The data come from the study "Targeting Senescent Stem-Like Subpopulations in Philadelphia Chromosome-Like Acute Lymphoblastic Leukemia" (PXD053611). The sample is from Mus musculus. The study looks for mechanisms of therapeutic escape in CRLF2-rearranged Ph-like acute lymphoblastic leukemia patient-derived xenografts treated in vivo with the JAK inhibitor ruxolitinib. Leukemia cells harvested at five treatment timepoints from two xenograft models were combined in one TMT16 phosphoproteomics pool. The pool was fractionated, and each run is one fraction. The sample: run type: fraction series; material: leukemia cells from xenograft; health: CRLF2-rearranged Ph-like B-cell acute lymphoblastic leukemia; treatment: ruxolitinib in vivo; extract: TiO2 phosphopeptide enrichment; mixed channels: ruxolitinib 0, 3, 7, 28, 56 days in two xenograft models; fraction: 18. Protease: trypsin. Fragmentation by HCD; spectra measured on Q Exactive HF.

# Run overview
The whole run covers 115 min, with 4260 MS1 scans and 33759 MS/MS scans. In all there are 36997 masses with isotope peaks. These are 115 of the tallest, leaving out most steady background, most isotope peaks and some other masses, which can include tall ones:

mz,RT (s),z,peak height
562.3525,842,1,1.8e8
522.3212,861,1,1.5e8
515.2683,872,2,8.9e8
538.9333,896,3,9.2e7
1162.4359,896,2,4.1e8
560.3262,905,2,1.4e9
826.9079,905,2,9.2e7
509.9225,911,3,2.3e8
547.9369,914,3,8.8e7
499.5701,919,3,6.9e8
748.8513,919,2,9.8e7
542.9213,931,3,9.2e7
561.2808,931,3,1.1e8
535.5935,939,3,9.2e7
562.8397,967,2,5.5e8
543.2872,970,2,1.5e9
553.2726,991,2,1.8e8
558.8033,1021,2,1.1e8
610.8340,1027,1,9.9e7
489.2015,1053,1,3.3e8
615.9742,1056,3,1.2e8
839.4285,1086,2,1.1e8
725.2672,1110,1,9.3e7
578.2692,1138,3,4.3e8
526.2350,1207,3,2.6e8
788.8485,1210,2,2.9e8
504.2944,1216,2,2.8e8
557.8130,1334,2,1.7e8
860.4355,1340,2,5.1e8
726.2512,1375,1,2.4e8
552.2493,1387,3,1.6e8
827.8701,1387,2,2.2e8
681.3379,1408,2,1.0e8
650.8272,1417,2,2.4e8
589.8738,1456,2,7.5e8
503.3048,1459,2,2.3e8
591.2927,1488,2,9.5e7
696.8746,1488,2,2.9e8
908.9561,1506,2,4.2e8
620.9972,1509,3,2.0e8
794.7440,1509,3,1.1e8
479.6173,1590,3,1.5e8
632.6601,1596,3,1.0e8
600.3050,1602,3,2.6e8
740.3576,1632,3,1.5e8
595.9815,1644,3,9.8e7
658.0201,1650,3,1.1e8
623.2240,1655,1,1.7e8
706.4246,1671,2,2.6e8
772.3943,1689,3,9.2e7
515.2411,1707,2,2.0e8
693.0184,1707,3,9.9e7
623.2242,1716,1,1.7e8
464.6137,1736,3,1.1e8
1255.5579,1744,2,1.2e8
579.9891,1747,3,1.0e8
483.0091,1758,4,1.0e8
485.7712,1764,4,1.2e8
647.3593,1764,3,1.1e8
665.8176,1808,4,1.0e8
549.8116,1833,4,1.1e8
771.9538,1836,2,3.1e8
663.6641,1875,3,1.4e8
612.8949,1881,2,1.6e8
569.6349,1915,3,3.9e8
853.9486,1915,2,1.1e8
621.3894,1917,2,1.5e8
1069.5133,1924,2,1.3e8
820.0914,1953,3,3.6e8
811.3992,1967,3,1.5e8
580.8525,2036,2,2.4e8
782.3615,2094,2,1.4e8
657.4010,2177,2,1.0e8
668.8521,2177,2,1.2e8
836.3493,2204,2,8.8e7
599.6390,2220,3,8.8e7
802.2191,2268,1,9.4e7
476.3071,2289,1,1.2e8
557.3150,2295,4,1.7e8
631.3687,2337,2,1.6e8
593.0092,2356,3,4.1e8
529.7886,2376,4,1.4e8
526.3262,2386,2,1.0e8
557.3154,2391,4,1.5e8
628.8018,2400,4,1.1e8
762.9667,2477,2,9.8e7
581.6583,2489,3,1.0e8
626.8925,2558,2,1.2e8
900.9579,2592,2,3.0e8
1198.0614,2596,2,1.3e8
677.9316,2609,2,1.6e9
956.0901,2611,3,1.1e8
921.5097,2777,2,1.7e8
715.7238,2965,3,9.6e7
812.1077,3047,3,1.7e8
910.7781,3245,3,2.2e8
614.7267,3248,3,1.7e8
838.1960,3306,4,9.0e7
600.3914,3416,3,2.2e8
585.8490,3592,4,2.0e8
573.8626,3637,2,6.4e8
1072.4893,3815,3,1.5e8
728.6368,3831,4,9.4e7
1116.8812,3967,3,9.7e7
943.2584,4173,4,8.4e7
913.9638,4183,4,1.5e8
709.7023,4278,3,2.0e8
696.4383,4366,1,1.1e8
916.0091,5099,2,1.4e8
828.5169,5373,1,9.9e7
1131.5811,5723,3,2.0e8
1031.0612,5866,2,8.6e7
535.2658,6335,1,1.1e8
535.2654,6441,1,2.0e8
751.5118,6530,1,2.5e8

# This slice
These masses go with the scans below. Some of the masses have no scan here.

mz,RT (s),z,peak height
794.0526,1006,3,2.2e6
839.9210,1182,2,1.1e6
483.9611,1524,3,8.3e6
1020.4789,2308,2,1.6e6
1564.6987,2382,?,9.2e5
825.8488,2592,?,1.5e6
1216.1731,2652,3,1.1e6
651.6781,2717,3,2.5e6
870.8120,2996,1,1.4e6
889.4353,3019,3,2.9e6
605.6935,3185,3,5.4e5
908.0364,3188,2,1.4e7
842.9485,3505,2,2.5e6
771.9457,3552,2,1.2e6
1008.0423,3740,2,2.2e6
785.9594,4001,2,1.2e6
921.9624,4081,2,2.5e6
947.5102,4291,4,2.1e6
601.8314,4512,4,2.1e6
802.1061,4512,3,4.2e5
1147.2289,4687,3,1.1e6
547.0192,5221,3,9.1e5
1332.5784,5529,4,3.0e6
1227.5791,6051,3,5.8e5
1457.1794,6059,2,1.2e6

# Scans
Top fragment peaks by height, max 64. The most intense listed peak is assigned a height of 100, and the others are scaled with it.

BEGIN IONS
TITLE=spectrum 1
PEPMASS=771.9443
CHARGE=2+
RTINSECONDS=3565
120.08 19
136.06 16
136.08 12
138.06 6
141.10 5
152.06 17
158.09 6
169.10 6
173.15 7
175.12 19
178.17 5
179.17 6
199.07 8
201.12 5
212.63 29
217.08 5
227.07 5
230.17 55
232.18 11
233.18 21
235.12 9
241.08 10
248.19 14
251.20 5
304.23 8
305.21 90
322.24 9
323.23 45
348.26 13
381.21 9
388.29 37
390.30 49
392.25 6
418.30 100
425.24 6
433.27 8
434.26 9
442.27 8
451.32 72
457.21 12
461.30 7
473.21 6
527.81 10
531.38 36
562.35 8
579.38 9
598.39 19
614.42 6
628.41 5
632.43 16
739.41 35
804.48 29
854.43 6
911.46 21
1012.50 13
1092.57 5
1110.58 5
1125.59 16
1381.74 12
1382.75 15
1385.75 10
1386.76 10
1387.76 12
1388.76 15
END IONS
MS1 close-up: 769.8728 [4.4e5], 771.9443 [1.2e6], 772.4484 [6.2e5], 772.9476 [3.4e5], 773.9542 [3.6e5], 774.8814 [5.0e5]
Assignments:
mz,ion
451.32,y1
579.38,y2
739.41,y3
854.43,y4
911.46,y5
1012.50,y6
1125.59,y7
418.30,b1
531.38,b2
632.43,b3
804.48,b5
1092.57,b7
562.35,y2-NH3
614.42,b3-H2O
390.30,a1
305.21,whole tag
Best match: (tmtpro)-LLTGDC(cam)QK(tmtpro) (prob. 0.99)

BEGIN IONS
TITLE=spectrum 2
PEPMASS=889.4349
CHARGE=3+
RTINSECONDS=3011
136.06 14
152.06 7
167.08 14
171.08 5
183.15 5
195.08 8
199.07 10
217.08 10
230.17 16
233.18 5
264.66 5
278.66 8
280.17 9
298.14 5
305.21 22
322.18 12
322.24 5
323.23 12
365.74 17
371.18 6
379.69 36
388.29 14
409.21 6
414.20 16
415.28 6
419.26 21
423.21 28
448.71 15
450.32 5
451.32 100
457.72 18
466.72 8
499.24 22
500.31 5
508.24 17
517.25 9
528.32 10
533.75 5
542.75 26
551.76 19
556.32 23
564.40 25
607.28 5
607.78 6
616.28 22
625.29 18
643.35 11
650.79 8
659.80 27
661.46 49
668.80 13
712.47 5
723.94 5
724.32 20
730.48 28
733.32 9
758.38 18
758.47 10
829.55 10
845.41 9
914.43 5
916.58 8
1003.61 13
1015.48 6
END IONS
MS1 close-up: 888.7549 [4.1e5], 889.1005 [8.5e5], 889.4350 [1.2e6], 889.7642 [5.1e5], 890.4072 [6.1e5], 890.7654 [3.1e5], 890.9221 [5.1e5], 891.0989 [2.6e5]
Assignments:
mz,ion
451.32,y1
419.26,b1
643.35,b3
322.18,b3^2+
845.41,b5
423.21,b5^2+
414.20,b5-H2O^2+
914.43,b6-H3PO4
457.72,b6-H3PO4^2+
1015.48,b7-H3PO4
508.24,b7-H3PO4^2+
551.76,b8-H3PO4^2+
659.80,b10-H3PO4^2+
305.21,whole tag
Best match: (tmtpro)-NSHSDS(ph)TSTDK(tmtpro)SLS(ph)K(tmtpro) (prob. 0.30) / (tmtpro)-NSHSDSTS(ph)TDK(tmtpro)SLS(ph)K(tmtpro) (prob. 0.25) / (tmtpro)-NSHSDST(ph)STDK(tmtpro)SLS(ph)K(tmtpro) (prob. 0.10) / (tmtpro)-NSHSDS(ph)TSTDK(tmtpro)S(ph)LSK(tmtpro) (prob. 0.10) / none of these (prob. 0.25)

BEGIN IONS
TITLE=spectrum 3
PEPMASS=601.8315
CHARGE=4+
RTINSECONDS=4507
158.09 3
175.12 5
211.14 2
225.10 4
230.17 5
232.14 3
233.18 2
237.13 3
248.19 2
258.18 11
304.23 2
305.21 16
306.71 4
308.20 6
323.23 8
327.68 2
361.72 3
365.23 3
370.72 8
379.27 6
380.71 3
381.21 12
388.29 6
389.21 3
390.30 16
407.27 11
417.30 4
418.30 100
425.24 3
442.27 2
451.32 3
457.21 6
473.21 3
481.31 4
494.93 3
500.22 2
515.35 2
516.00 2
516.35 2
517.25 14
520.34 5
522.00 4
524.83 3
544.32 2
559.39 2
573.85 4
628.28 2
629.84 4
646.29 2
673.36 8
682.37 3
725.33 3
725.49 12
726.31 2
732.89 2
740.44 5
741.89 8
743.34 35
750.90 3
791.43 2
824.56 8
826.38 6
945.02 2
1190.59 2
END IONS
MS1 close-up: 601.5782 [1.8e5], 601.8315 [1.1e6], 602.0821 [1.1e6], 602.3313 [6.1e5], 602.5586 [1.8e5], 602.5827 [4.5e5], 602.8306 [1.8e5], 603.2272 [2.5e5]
Assignments:
mz,ion
175.12,y1
232.14,y2
517.25,y5
646.29,y6
743.34,y7
418.30,b1
515.35,b2
725.49,b4
824.56,b5
481.31,b6^2+
524.83,b7^2+
158.09,y1-NH3
500.22,y5-NH3
628.28,y6-H2O
725.33,y7-H2O
726.31,y7-NH3
826.38,y8-H3PO4
629.84,y9-H3PO4^2+
673.36,y10-H3PO4^2+
741.89,y11-H3PO4^2+
791.43,y12-H3PO4^2+
945.02,y15-H3PO4^2+
390.30,a1
211.14,int PL
225.10,int HS
237.13,int VH
308.20,int PPL
407.27,int PPLV
520.34,int SK(tmtpro)
544.32,int PPLVH
305.21,whole tag
Best match: (tmtpro)-IPPLVHSK(tmtpro)T(ph)PEGNNGR (prob. 0.99)

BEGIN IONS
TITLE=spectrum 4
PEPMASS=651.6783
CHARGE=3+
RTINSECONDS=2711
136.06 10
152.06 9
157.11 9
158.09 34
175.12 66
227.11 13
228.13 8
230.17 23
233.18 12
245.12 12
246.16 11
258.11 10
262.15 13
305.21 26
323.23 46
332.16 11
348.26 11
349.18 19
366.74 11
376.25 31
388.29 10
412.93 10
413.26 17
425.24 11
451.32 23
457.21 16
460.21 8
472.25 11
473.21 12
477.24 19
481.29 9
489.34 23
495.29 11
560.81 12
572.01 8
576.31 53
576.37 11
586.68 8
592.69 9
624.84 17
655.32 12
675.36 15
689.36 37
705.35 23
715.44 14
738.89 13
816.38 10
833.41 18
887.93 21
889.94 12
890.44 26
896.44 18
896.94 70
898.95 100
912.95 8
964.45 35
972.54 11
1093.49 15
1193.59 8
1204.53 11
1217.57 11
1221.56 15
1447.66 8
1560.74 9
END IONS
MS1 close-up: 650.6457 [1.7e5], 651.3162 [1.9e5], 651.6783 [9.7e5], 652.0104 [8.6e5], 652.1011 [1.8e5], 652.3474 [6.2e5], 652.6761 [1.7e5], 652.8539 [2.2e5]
Assignments:
mz,ion
175.12,y1
262.15,y2
349.18,y3
477.24,y4
576.31,y5
705.35,y6
833.41,y7
964.45,y8
1093.49,y9
1221.56,y10
376.25,b1
489.34,b2
576.37,b3
366.74,b4^2+
495.29,b6^2+
560.81,b7^2+
624.84,b8^2+
689.36,b9^2+
738.89,b10^2+
157.11,y1-H2O
158.09,y1-NH3
245.12,y2-NH3
332.16,y3-NH3
460.21,y4-NH3
816.38,y7-NH3
1204.53,y10-NH3
1447.66,y12-NH3
1560.74,y13-NH3
715.44,b4-NH3
972.54,b6-NH3
348.26,a1
228.13,int VQ
258.11,int QE
305.21,whole tag
Best match: (tmtpro)-ALSRQEMQEVQSSR (prob. 0.99)

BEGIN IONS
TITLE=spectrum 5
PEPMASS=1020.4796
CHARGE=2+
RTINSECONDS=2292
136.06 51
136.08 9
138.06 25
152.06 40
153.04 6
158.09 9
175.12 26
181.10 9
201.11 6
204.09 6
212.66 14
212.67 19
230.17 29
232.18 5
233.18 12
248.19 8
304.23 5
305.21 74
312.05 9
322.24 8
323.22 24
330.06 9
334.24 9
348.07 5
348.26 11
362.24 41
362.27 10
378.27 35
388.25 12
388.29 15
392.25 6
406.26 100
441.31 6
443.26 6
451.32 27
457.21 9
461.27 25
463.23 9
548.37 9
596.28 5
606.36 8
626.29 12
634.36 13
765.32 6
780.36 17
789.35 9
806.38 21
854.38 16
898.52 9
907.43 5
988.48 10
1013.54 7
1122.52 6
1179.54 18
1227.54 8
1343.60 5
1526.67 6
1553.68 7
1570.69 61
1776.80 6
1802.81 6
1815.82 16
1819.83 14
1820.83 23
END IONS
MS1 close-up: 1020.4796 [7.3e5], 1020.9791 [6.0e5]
Assignments:
mz,ion
175.12,y1
463.23,y5
626.29,y6
854.38,y8
1227.54,y12
406.26,b1
158.09,y1-NH3
1570.69,y15-CH4SO
378.27,a1
988.48,precursor-CH4SO^2+
136.08,imm. Y
305.21,whole tag
Best match: (tmtpro)-TPM(ox)YGSQTPMYGSGSR (prob. 0.85) / none of these (prob. 0.15)

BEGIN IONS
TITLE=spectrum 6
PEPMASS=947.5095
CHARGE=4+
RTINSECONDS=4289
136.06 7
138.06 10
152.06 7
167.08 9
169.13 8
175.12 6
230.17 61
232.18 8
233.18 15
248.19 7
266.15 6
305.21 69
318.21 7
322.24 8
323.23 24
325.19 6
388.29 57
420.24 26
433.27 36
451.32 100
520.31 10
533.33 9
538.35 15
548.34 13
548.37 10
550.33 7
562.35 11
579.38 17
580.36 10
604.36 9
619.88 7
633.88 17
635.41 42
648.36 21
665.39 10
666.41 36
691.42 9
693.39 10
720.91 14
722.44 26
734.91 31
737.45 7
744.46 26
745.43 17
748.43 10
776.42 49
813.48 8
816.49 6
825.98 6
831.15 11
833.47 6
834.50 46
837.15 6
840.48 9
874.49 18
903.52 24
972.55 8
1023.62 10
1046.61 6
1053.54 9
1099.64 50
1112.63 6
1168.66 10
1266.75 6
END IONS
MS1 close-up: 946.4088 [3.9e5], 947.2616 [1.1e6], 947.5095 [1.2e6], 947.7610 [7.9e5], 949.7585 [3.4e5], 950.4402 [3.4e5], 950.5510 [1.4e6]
Assignments:
mz,ion
451.32,y1
538.35,y2
635.41,y3
318.21,y3^2+
722.44,y4
1046.61,y7
420.24,b1
533.33,b2
604.36,b3
1266.75,b6
633.88,b6^2+
833.47,y5-NH3
745.43,b9-H3PO4^2+
325.19,int PVQ
305.21,whole tag
Best match: (tmtpro)-DIATEK(tmtpro)PGS(ph)PVK(tmtpro)STPAS(ph)PVQSPSK(tmtpro) picked at isotope +2 (prob. 0.50) / (tmtpro)-DIATEK(tmtpro)PGS(ph)PVK(tmtpro)ST(ph)PASPVQSPSK(tmtpro) picked at isotope +2 (prob. 0.25) / (tmtpro)-DIATEK(tmtpro)PGS(ph)PVK(tmtpro)S(ph)TPASPVQSPSK(tmtpro) picked at isotope +2 (prob. 0.10) / none of these (prob. 0.15)

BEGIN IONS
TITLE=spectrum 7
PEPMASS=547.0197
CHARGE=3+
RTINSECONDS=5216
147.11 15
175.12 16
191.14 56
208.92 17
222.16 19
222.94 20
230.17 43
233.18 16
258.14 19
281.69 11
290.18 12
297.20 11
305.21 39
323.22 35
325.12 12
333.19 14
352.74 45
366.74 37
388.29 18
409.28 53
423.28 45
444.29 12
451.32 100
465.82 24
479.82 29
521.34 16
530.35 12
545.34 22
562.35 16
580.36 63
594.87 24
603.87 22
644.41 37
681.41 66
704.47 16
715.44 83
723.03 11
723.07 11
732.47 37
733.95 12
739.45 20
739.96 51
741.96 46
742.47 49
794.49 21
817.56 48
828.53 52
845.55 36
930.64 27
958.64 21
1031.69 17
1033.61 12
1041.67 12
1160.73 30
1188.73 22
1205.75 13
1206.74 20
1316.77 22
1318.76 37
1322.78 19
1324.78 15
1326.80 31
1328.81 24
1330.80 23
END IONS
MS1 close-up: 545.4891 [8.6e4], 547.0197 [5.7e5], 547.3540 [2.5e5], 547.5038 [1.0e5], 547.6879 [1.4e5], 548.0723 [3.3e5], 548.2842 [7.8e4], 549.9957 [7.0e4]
Assignments:
mz,ion
451.32,y1
580.36,y2
681.41,y3
794.49,y4
281.69,b2^2+
732.47,b4
366.74,b4^2+
845.55,b5
423.28,b5^2+
958.64,b6
479.82,b6^2+
530.35,b7^2+
1188.73,b8
594.87,b8^2+
562.35,y2-H2O
1160.73,y8-H2O
545.34,b2-NH3
644.41,b3-NH3
715.44,b4-NH3
828.53,b5-NH3
1041.67,b7-H2O
521.34,b7-H2O^2+
704.47,a4
817.56,a5
930.64,a6
305.21,whole tag
Best match: (tmtpro)-RTVALLTEK(tmtpro) (prob. 0.99)

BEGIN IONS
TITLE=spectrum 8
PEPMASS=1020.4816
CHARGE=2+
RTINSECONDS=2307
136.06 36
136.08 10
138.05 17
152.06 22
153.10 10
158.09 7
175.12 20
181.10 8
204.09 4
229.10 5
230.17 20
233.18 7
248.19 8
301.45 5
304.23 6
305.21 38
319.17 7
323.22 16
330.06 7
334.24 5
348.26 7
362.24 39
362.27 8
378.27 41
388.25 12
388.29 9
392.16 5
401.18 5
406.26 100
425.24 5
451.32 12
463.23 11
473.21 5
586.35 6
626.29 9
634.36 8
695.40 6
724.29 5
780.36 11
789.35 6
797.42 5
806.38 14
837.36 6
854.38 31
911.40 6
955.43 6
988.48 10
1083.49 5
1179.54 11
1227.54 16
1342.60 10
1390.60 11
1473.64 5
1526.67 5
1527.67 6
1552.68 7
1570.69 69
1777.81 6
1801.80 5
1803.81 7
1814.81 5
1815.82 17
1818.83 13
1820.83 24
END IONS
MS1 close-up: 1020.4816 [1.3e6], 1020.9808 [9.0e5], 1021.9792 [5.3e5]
Same precursor as scan 5 and at about the same time. Shared peaks include that scan's b1, y1, y5, y6, y8 and y12.
Assignments:
mz,ion
175.12,y1
319.17,y3
463.23,y5
626.29,y6
854.38,y8
955.43,y9
1083.49,y10
1227.54,y12
1390.60,y13
406.26,b1
158.09,y1-NH3
837.36,y8-NH3
1473.64,y14-CH4SO
1570.69,y15-CH4SO
586.35,b3-CH4SO
378.27,a1
988.48,precursor-CH4SO^2+
392.16,int PMY
136.08,imm. Y
305.21,whole tag
Best match: (tmtpro)-TPM(ox)YGSQTPMYGSGSR (prob. 0.99)

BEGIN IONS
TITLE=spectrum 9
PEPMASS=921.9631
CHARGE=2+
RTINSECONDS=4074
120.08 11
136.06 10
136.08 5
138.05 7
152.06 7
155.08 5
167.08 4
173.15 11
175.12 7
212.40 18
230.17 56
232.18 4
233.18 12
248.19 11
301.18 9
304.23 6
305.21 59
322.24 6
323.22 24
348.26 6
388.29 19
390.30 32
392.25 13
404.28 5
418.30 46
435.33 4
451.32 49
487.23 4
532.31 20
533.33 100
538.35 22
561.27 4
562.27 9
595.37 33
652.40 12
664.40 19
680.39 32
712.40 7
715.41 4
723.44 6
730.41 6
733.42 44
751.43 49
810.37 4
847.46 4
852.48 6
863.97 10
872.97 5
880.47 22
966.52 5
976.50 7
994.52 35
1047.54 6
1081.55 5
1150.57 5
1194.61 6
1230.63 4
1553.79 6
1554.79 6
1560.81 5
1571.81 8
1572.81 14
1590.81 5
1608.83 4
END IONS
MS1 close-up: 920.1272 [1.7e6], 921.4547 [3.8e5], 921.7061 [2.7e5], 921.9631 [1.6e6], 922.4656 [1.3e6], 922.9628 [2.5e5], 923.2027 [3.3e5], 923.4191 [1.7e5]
Assignments:
mz,ion
451.32,y1
538.35,y2
595.37,y3
418.30,b1
533.33,b2
680.39,b3
751.43,b4
880.47,b5
994.52,b6
1081.55,b7
664.40,y4-H3PO4
733.42,b4-H2O
976.50,b6-H2O
1150.57,b8-H3PO4
390.30,a1
652.40,a3
723.44,a4
852.48,a5
966.52,a6
872.97,precursor-H3PO4^2+
120.08,imm. F
305.21,whole tag
Best match: (tmtpro)-LDFAENSS(ph)GSK(tmtpro) (prob. 0.99)

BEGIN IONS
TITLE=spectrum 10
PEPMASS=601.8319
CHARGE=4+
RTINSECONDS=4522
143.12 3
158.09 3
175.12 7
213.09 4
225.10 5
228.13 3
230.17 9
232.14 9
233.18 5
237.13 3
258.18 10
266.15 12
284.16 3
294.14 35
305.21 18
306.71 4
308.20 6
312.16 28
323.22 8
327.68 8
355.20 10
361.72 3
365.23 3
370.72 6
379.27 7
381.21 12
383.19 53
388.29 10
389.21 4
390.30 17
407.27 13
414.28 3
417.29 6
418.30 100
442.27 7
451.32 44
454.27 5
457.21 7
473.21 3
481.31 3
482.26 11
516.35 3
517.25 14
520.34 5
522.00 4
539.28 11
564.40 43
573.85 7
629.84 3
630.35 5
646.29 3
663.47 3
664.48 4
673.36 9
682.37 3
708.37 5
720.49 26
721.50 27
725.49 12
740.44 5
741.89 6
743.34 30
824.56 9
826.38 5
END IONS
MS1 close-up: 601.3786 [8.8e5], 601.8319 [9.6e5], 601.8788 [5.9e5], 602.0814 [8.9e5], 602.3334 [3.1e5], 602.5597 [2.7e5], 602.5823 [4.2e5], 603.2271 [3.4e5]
The same precursor as scan 3 and at about the same time. Shared peaks include scan 3's b4, b5, b6^2+, y1, y2, y5, y6 and y7.
Assignments:
mz,ion
175.12,y1
232.14,y2
517.25,y5
646.29,y6
743.34,y7
418.30,b1
725.49,b4
824.56,b5
481.31,b6^2+
158.09,y1-NH3
826.38,y8-H3PO4
629.84,y9-H3PO4^2+
673.36,y10-H3PO4^2+
741.89,y11-H3PO4^2+
390.30,a1
308.20,int PPL
407.27,int PPLV
305.21,whole tag
630.35,y9-H3PO4^2+ M+1
Best match: (tmtpro)-IPPLVHSK(tmtpro)T(ph)PEGNNGR (prob. 0.95)

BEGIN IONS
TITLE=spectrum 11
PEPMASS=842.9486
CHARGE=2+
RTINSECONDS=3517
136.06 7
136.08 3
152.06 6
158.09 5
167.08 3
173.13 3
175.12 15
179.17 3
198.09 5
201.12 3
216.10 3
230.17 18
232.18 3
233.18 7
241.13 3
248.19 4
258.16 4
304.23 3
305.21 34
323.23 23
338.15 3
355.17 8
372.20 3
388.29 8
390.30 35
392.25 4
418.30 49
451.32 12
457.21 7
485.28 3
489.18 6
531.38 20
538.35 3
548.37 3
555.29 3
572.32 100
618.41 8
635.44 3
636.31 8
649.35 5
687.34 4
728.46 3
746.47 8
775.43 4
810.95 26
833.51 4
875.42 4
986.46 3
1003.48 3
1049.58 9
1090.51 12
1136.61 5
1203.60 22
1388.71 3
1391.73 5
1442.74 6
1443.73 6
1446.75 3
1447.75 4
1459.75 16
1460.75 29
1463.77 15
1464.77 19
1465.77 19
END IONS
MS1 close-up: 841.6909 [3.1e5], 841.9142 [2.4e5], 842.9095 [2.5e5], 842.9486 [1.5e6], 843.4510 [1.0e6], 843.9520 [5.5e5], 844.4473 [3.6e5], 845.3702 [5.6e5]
Assignments:
mz,ion
175.12,y1
636.31,y5
418.30,b1
531.38,b2
618.41,b3
746.47,b4
833.51,b5
1049.58,b7
1136.61,b8
158.09,y1-NH3
258.16,y2-CH4SO
372.20,y3-CH4SO
485.28,y4-CH4SO
572.32,y5-CH4SO
687.34,y6-CH4SO
875.42,y8-CH4SO
1003.48,y9-CH4SO
1090.51,y10-CH4SO
1203.60,y11-CH4SO
728.46,b4-H2O
390.30,a1
810.95,precursor-CH4SO^2+
305.21,whole tag
Best match: (tmtpro)-ILSQSTDSLNM(ox)R (prob. 0.99)

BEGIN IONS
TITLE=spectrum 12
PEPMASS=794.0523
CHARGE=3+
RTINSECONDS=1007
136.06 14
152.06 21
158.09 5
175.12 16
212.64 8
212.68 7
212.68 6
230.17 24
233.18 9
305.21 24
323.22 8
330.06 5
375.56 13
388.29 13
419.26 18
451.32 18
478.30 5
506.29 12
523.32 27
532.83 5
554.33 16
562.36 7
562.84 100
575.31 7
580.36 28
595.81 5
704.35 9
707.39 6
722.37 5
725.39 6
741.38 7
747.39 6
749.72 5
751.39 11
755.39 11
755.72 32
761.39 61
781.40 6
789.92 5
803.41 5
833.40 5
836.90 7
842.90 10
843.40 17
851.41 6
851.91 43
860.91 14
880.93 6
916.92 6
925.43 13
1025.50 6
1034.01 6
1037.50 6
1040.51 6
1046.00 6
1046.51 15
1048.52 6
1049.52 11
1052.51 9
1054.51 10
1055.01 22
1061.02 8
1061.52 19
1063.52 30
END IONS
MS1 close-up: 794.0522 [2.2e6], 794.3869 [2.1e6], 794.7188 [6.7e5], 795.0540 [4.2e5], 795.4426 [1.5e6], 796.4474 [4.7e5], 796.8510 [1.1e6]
Assignments:
mz,ion
451.32,y1
580.36,y2
725.39,y10^2+
789.92,y11^2+
419.26,b1
506.29,b2
562.36,y2-H2O
781.40,y11-NH3^2+
575.31,b3-H3PO4
704.35,b4-H3PO4
833.40,b5-H3PO4
722.37,b10-H3PO4^2+
851.91,b13-H3PO4^2+
478.30,a2
761.39,precursor-H3PO4^3+
305.21,whole tag
Best match: (tmtpro)-NSS(ph)EERSRPNSGDEK(tmtpro) (prob. 0.70) / (tmtpro)-NSSEERS(ph)RPNSGDEK(tmtpro) (prob. 0.15) / (tmtpro)-NSSEERSRPNS(ph)GDEK(tmtpro) (prob. 0.10)

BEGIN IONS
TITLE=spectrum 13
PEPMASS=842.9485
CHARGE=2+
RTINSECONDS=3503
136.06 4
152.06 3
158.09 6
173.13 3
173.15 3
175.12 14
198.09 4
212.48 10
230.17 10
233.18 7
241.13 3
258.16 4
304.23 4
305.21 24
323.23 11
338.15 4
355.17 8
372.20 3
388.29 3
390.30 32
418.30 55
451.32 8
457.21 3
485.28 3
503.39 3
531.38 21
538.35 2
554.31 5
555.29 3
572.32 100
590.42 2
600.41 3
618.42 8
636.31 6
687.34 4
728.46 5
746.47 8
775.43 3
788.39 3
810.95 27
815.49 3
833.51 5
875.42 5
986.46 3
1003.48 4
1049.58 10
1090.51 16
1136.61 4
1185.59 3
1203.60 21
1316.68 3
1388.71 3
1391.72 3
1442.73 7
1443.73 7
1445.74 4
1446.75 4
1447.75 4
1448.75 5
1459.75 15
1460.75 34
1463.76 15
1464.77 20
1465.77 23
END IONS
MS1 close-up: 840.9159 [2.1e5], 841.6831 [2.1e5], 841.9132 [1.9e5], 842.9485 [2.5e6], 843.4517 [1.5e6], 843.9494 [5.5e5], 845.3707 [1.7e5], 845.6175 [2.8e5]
Same precursor as scan 11 and at about the same time. The peaks in common include scan 11's b2, b3, b4, b5, b7, b8, y1 and y5.
Assignments:
mz,ion
175.12,y1
636.31,y5
418.30,b1
531.38,b2
618.42,b3
746.47,b4
833.51,b5
1049.58,b7
1136.61,b8
158.09,y1-NH3
258.16,y2-CH4SO
372.20,y3-CH4SO
485.28,y4-CH4SO
572.32,y5-CH4SO
687.34,y6-CH4SO
788.39,y7-CH4SO
875.42,y8-CH4SO
1003.48,y9-CH4SO
1090.51,y10-CH4SO
1203.60,y11-CH4SO
600.41,b3-H2O
728.46,b4-H2O
815.49,b5-H2O
390.30,a1
503.39,a2
590.42,a3
810.95,precursor-CH4SO^2+
305.21,whole tag
Best match: (tmtpro)-ILSQSTDSLNM(ox)R (prob. 0.99)

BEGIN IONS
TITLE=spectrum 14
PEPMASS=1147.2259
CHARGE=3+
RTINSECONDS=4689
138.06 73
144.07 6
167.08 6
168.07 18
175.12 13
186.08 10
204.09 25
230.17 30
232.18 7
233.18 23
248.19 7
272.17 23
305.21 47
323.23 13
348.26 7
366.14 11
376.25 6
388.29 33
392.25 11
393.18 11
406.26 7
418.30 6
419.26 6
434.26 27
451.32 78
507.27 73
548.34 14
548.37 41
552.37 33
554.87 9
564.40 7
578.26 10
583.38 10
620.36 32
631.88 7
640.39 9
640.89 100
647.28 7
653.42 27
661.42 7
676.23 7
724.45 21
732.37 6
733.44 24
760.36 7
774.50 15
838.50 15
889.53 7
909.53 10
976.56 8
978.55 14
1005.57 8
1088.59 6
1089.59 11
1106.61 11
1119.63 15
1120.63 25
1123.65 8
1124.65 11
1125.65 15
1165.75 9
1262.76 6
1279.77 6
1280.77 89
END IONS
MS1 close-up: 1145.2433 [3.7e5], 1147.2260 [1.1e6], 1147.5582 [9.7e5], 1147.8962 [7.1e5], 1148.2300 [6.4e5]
Assignments:
mz,ion
451.32,y1
552.37,y2
653.42,y3
724.45,y4
838.50,y5
909.53,y6
392.25,b1
507.27,b2
620.36,b3
733.44,b4
1165.75,b5
583.38,b5^2+
1280.77,b6
640.89,b6^2+
978.55,y7-H3PO4
1106.61,y8-H3PO4
1262.76,b6-H2O
631.88,b6-H2O^2+
548.34,int K(tmtpro)D
661.42,int LK(tmtpro)D
676.23,int PPS(ph)EAN
774.50,int DILK(tmtpro)
305.21,whole tag
Best match: (tmtpro)-SDILK(tmtpro)DPPS(ph)EANS(ph)IQS(ph)ANATTK(tmtpro) (prob. 0.90)

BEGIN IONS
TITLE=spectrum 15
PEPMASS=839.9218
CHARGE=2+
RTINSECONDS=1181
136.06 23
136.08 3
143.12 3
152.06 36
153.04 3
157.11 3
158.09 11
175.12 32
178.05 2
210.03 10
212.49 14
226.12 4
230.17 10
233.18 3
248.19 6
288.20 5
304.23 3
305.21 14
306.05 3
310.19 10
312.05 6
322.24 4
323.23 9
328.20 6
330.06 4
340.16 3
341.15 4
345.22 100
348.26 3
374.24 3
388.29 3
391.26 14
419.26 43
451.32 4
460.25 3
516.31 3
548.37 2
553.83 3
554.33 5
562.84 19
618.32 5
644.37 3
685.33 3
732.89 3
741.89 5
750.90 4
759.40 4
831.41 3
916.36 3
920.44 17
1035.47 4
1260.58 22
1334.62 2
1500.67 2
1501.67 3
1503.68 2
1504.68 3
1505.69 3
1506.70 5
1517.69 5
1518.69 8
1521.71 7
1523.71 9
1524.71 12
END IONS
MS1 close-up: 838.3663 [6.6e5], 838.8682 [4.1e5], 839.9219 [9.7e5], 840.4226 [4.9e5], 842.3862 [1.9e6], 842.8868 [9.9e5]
Assignments:
mz,ion
175.12,y1
288.20,y2
345.22,y3
460.25,y4
618.32,y6
920.44,y9
1035.47,y10
1260.58,y12
419.26,b1
516.31,b2
644.37,b3
759.40,b4
1334.62,b10
157.11,y1-H2O
158.09,y1-NH3
328.20,y3-NH3
391.26,a1
831.41,precursor-NH3^2+
226.12,int PQ
341.15,int PQN(deam)
305.21,whole tag
Best match: (tmtpro)-NPQN(deam)SSQSADGLR (prob. 0.99)

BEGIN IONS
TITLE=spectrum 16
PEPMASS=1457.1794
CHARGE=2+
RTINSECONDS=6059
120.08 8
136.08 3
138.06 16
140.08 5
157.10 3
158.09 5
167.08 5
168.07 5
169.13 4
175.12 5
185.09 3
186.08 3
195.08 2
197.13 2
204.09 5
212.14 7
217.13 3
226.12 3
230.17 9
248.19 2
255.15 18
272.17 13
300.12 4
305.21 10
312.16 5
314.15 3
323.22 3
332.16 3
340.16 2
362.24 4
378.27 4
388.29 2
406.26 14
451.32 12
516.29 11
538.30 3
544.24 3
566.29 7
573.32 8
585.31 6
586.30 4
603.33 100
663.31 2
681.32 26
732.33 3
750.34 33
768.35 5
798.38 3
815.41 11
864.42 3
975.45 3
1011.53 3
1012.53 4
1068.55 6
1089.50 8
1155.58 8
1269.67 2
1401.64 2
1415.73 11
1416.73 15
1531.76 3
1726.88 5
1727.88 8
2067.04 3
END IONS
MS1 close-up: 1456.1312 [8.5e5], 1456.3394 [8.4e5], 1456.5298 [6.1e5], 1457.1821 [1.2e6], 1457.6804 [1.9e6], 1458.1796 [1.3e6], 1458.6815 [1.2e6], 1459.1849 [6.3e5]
Assignments:
mz,ion
175.12,y1
272.17,y2
516.29,y4
603.33,y5
815.41,y7
1011.53,y9
1068.55,y10
1155.58,y11
1415.73,y13
1726.88,y16
406.26,b1
566.29,b2
681.32,b3
158.09,y1-NH3
255.15,y2-NH3
585.31,y5-H2O
586.30,y5-NH3
798.38,y7-NH3
663.31,b3-H2O
750.34,b4-H3PO4
975.45,b6-H3PO4
1089.50,b7-H3PO4
378.27,a1
538.30,a2
157.10,int SP-CO
167.08,int SP-H2O
169.13,int PV-CO
185.09,int SP
197.13,int PV
226.12,int PQ
300.12,int PDS
312.16,int PVD
314.15,int SPF-H2O
332.16,int SPF
340.16,int PQN
544.24,int PDSPF
120.08,imm. F
305.21,whole tag
1012.53,y9 M+1
1416.73,y13 M+1
1727.88,y16 M+1
Best match: (tmtpro)-TC(cam)DS(ph)PQNPVDFISGPVPDSPFPR (prob. 0.99)

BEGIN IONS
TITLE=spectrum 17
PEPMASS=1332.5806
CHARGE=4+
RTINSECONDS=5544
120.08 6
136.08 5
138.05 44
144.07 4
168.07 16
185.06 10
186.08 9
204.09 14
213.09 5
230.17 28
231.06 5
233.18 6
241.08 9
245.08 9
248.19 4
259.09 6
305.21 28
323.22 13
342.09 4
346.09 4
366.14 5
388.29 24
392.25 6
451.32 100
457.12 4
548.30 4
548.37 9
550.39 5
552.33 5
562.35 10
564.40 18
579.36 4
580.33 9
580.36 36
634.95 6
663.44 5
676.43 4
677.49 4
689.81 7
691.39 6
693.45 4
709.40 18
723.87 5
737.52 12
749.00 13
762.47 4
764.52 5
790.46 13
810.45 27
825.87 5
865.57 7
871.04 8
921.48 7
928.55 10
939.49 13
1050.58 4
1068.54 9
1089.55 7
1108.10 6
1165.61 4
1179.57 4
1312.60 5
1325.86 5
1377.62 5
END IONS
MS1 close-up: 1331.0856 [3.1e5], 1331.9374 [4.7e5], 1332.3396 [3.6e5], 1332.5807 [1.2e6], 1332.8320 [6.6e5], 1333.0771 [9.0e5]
Assignments:
mz,ion
451.32,y1
580.36,y2
709.40,y3
810.45,y4
939.49,y5
1068.54,y6
1312.60,y8
737.52,b1
634.95,b3^2+
749.00,b5^2+
871.04,b7^2+
928.55,b8^2+
1050.58,b10^2+
1108.10,b11^2+
1165.61,b12^2+
562.35,y2-H2O
691.39,y3-H2O
921.48,y5-H2O
1179.57,y7-H2O
231.06,int DD
241.08,int EE-H2O
245.08,int DE
259.09,int EE
346.09,int DDD
790.46,int K(tmtpro)LDE
120.08,imm. F
305.21,whole tag
Best match: (tmtpro)-K(tmtpro)VK(tmtpro)LDEDDEDDDEDDEDDEDDDDDDFDEEETEEK(tmtpro) picked at isotope +1 (prob. 0.90)

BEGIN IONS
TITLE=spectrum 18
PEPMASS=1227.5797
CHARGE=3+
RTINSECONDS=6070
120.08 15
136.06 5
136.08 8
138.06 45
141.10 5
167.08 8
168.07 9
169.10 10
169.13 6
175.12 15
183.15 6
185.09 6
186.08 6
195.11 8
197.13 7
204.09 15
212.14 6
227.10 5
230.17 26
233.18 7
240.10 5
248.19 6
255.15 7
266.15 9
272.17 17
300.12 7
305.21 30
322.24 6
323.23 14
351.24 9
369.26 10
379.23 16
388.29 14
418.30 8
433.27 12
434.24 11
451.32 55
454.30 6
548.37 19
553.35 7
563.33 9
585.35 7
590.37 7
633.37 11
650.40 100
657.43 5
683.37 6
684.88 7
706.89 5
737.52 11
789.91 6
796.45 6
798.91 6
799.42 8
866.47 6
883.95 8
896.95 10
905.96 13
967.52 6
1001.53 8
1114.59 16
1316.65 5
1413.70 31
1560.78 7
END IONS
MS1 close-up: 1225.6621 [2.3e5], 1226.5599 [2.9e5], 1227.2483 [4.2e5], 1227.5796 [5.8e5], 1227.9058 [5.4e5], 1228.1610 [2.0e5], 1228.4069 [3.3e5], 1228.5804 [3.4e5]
Assignments:
mz,ion
175.12,y1
272.17,y2
553.35,y5
650.40,y6
866.47,y8
967.52,y9
1114.59,y10
1316.65,y12
1413.70,y13
1560.78,y14
737.52,b1
369.26,b1^2+
255.15,y2-NH3
633.37,y6-NH3
454.30,b3-H3PO4^2+
585.35,b5-H3PO4^2+
706.89,b7-H3PO4^2+
266.15,int PPA
300.12,int PSD
379.23,int PPAL
120.08,imm. F
305.21,whole tag
Best match: (tmtpro)-K(tmtpro)TS(ph)FDQDS(ph)DVDIFPSDFTSEPPALPR picked at isotope +1 (prob. 0.75) / (tmtpro)-K(tmtpro)T(ph)SFDQDS(ph)DVDIFPSDFTSEPPALPR picked at isotope +1 (prob. 0.20)

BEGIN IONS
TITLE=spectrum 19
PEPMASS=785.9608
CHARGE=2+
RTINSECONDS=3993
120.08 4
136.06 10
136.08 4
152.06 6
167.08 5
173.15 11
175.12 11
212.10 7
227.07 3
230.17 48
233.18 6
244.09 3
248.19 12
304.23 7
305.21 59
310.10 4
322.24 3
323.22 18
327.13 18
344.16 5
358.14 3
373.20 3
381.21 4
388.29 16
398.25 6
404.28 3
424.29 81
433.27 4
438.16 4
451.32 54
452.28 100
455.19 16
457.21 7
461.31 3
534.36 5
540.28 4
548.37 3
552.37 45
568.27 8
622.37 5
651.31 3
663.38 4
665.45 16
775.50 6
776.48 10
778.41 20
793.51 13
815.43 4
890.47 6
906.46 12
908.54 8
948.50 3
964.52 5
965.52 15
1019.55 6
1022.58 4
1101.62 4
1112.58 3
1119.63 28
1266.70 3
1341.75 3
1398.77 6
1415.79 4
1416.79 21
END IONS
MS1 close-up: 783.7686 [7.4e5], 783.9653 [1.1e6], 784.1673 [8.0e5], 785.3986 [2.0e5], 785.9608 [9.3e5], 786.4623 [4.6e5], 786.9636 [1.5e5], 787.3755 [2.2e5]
Assignments:
mz,ion
451.32,y1
552.37,y2
665.45,y3
793.51,y4
908.54,y5
1022.58,y6
1119.63,y7
452.28,b1
663.38,b3
778.41,b4
906.46,b5
1019.55,b6
534.36,y2-H2O
775.50,y4-H2O
776.48,y4-NH3
1101.62,y7-H2O
424.29,a1
212.10,int PN
244.09,int DQ
327.13,int PND
358.14,int NDQ
455.19,int PNDQ
568.27,int PNDQL
120.08,imm. F
305.21,whole tag
Best match: (tmtpro)-FPNDQLTK(tmtpro) (prob. 0.99)

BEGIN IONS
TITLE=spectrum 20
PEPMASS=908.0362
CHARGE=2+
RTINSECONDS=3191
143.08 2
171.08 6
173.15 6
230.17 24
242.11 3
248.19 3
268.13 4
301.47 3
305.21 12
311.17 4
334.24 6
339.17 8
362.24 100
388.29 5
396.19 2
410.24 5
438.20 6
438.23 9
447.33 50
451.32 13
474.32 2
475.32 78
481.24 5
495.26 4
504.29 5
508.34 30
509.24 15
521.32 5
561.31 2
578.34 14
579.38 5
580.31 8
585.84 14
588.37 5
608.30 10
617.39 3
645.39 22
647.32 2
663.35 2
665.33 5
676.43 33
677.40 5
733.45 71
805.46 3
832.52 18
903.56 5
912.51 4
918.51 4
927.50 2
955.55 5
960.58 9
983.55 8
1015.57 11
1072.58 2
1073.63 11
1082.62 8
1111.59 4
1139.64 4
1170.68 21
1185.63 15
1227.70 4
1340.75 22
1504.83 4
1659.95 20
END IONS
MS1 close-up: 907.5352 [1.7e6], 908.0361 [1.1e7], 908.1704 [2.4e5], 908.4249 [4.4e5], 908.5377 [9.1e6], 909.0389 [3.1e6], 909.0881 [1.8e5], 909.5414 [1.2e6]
Assignments:
mz,ion
451.32,y1
508.34,y2
579.38,y3
676.43,y4
733.45,y5
832.52,y6
903.56,y7
960.58,y8
1073.63,y9
1170.68,y10
585.84,y10^2+
1227.70,y11
1340.75,y12
362.24,b1
475.32,b2
588.37,b3
645.39,b4
912.51,b7
983.55,b8
1082.62,b9
1139.64,b10
334.24,a1
447.33,a2
617.39,a4
955.55,a8
143.08,int P(ox)G-CO
171.08,int P(ox)G
242.11,int P(ox)GA
268.13,int P(ox)GP
339.17,int PP(ox)GA
438.20,int P(ox)GPP(ox)G
438.23,int PP(ox)GAV
495.26,int PP(ox)GAVG
509.24,int P(ox)GPP(ox)GA
305.21,whole tag
Best match: (tmtpro)-GLP(ox)GPP(ox)GAVGPAGK(tmtpro) (prob. 0.90)

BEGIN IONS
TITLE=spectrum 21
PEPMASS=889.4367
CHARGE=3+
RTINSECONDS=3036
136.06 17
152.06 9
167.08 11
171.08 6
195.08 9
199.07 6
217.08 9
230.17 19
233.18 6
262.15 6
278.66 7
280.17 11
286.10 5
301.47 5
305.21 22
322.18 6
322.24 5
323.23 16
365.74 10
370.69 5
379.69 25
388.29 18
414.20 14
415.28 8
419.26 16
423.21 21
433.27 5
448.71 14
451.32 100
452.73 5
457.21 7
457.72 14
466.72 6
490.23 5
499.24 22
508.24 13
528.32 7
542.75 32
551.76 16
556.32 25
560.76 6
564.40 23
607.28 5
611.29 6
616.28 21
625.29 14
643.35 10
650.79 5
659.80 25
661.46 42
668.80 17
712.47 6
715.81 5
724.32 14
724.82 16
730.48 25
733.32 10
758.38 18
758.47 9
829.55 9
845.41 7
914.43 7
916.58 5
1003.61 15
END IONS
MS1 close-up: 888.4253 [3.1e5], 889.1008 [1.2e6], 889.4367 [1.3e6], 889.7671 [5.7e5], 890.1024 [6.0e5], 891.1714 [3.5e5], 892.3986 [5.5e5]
Assignments:
mz,ion
451.32,y1
419.26,b1
643.35,b3
322.18,b3^2+
845.41,b5
423.21,b5^2+
414.20,b5-H2O^2+
914.43,b6-H3PO4
457.72,b6-H3PO4^2+
508.24,b7-H3PO4^2+
551.76,b8-H3PO4^2+
659.80,b10-H3PO4^2+
305.21,whole tag
Best match: (tmtpro)-NSHSDS(ph)TSTDK(tmtpro)SLS(ph)K(tmtpro) (prob. 0.40) / (tmtpro)-NSHSDS(ph)TSTDK(tmtpro)S(ph)LSK(tmtpro) (prob. 0.10) / (tmtpro)-NSHSDST(ph)STDK(tmtpro)SLS(ph)K(tmtpro) (prob. 0.10) / (tmtpro)-NSHSDSTSTDK(tmtpro)S(ph)LS(ph)K(tmtpro) (prob. 0.05) / none of these (prob. 0.35)

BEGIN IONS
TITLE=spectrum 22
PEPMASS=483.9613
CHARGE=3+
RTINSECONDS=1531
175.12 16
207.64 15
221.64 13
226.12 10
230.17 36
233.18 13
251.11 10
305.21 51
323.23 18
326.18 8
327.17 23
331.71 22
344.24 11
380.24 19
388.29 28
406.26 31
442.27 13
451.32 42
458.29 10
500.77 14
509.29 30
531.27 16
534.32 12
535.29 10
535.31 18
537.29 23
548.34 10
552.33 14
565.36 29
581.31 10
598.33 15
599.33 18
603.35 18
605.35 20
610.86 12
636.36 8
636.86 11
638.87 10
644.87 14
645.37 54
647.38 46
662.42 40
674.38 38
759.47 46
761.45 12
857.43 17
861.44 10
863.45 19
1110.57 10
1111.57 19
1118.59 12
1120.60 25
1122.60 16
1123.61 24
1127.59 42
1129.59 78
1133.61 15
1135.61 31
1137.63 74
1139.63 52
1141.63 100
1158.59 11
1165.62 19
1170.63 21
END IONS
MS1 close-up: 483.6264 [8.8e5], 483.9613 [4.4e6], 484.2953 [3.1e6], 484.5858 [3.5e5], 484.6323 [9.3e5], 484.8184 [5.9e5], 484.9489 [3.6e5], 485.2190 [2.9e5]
Assignments:
mz,ion
451.32,y1
565.36,y2
662.42,y3
331.71,y3^2+
759.47,y4
380.24,y4^2+
458.29,y5^2+
406.26,b1
535.31,b2
548.34,y2-NH3
674.38,b3-NH3
305.21,whole tag
Best match: (tmtpro)-TERPPNK(tmtpro) (prob. 0.99)

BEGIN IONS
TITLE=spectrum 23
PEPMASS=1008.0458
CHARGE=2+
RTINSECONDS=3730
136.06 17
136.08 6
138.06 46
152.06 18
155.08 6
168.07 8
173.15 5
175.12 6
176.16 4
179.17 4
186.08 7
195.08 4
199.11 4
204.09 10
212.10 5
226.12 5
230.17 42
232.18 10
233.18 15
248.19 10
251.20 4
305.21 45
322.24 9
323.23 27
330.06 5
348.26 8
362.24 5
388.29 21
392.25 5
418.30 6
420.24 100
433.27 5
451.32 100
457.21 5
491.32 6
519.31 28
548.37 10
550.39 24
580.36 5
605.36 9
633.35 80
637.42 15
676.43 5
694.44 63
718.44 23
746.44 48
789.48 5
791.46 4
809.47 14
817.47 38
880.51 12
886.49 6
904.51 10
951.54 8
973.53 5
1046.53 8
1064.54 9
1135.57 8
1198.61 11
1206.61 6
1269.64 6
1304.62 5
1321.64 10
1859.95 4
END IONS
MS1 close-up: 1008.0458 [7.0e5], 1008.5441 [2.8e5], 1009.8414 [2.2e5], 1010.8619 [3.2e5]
Assignments:
mz,ion
451.32,y1
550.39,y2
637.42,y3
694.44,y4
809.47,y5
880.51,y6
951.54,y7
1198.61,y9
1269.64,y10
420.24,b1
519.31,b2
633.35,b3
746.44,b4
817.47,b5
904.51,b6
1064.54,b7
1135.57,b8
1206.61,b9
1321.64,b10
676.43,y4-H2O
791.46,y5-H2O
886.49,b6-H2O
1046.53,b7-H2O
1304.62,b10-NH3
392.25,a1
491.32,a2
605.36,a3
718.44,a4
789.48,a5
305.21,whole tag
Best match: (tmtpro)-DVNLASC(cam)AADGSVK(tmtpro) (prob. 0.99)

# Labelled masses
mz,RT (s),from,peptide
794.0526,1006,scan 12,(tmtpro)-NSS(ph)EERSRPNSGDEK(tmtpro) (site uncertain)
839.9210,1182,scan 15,(tmtpro)-NPQN(deam)SSQSADGLR
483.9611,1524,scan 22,(tmtpro)-TERPPNK(tmtpro)
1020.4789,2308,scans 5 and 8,(tmtpro)-TPM(ox)YGSQTPMYGSGSR
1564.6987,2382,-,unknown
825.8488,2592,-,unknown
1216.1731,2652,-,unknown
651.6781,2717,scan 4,(tmtpro)-ALSRQEMQEVQSSR
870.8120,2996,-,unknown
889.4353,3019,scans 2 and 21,(tmtpro)-NSHSDS(ph)TSTDK(tmtpro)SLS(ph)K(tmtpro) (only a guess)
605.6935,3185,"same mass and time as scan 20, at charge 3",(tmtpro)-GLP(ox)GPP(ox)GAVGPAGK(tmtpro)
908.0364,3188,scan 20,(tmtpro)-GLP(ox)GPP(ox)GAVGPAGK(tmtpro)
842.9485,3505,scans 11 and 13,(tmtpro)-ILSQSTDSLNM(ox)R
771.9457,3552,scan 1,(tmtpro)-LLTGDC(cam)QK(tmtpro)
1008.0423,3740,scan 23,(tmtpro)-DVNLASC(cam)AADGSVK(tmtpro)
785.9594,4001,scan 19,(tmtpro)-FPNDQLTK(tmtpro)
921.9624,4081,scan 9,(tmtpro)-LDFAENSS(ph)GSK(tmtpro)
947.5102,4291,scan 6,(tmtpro)-DIATEK(tmtpro)PGS(ph)PVK(tmtpro)STPAS(ph)PVQSPSK(tmtpro) picked at isotope +2 (site uncertain)
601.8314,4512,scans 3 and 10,(tmtpro)-IPPLVHSK(tmtpro)T(ph)PEGNNGR
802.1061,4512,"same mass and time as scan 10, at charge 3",(tmtpro)-IPPLVHSK(tmtpro)T(ph)PEGNNGR
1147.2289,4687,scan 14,(tmtpro)-SDILK(tmtpro)DPPS(ph)EANS(ph)IQS(ph)ANATTK(tmtpro)
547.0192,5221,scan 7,(tmtpro)-RTVALLTEK(tmtpro)
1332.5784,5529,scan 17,(tmtpro)-K(tmtpro)VK(tmtpro)LDEDDEDDDEDDEDDEDDDDDDFDEEETEEK(tmtpro) picked at isotope +1
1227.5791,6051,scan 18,(tmtpro)-K(tmtpro)TS(ph)FDQDS(ph)DVDIFPSDFTSEPPALPR picked at isotope +1 (site uncertain)
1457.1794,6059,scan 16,(tmtpro)-TC(cam)DS(ph)PQNPVDFISGPVPDSPFPR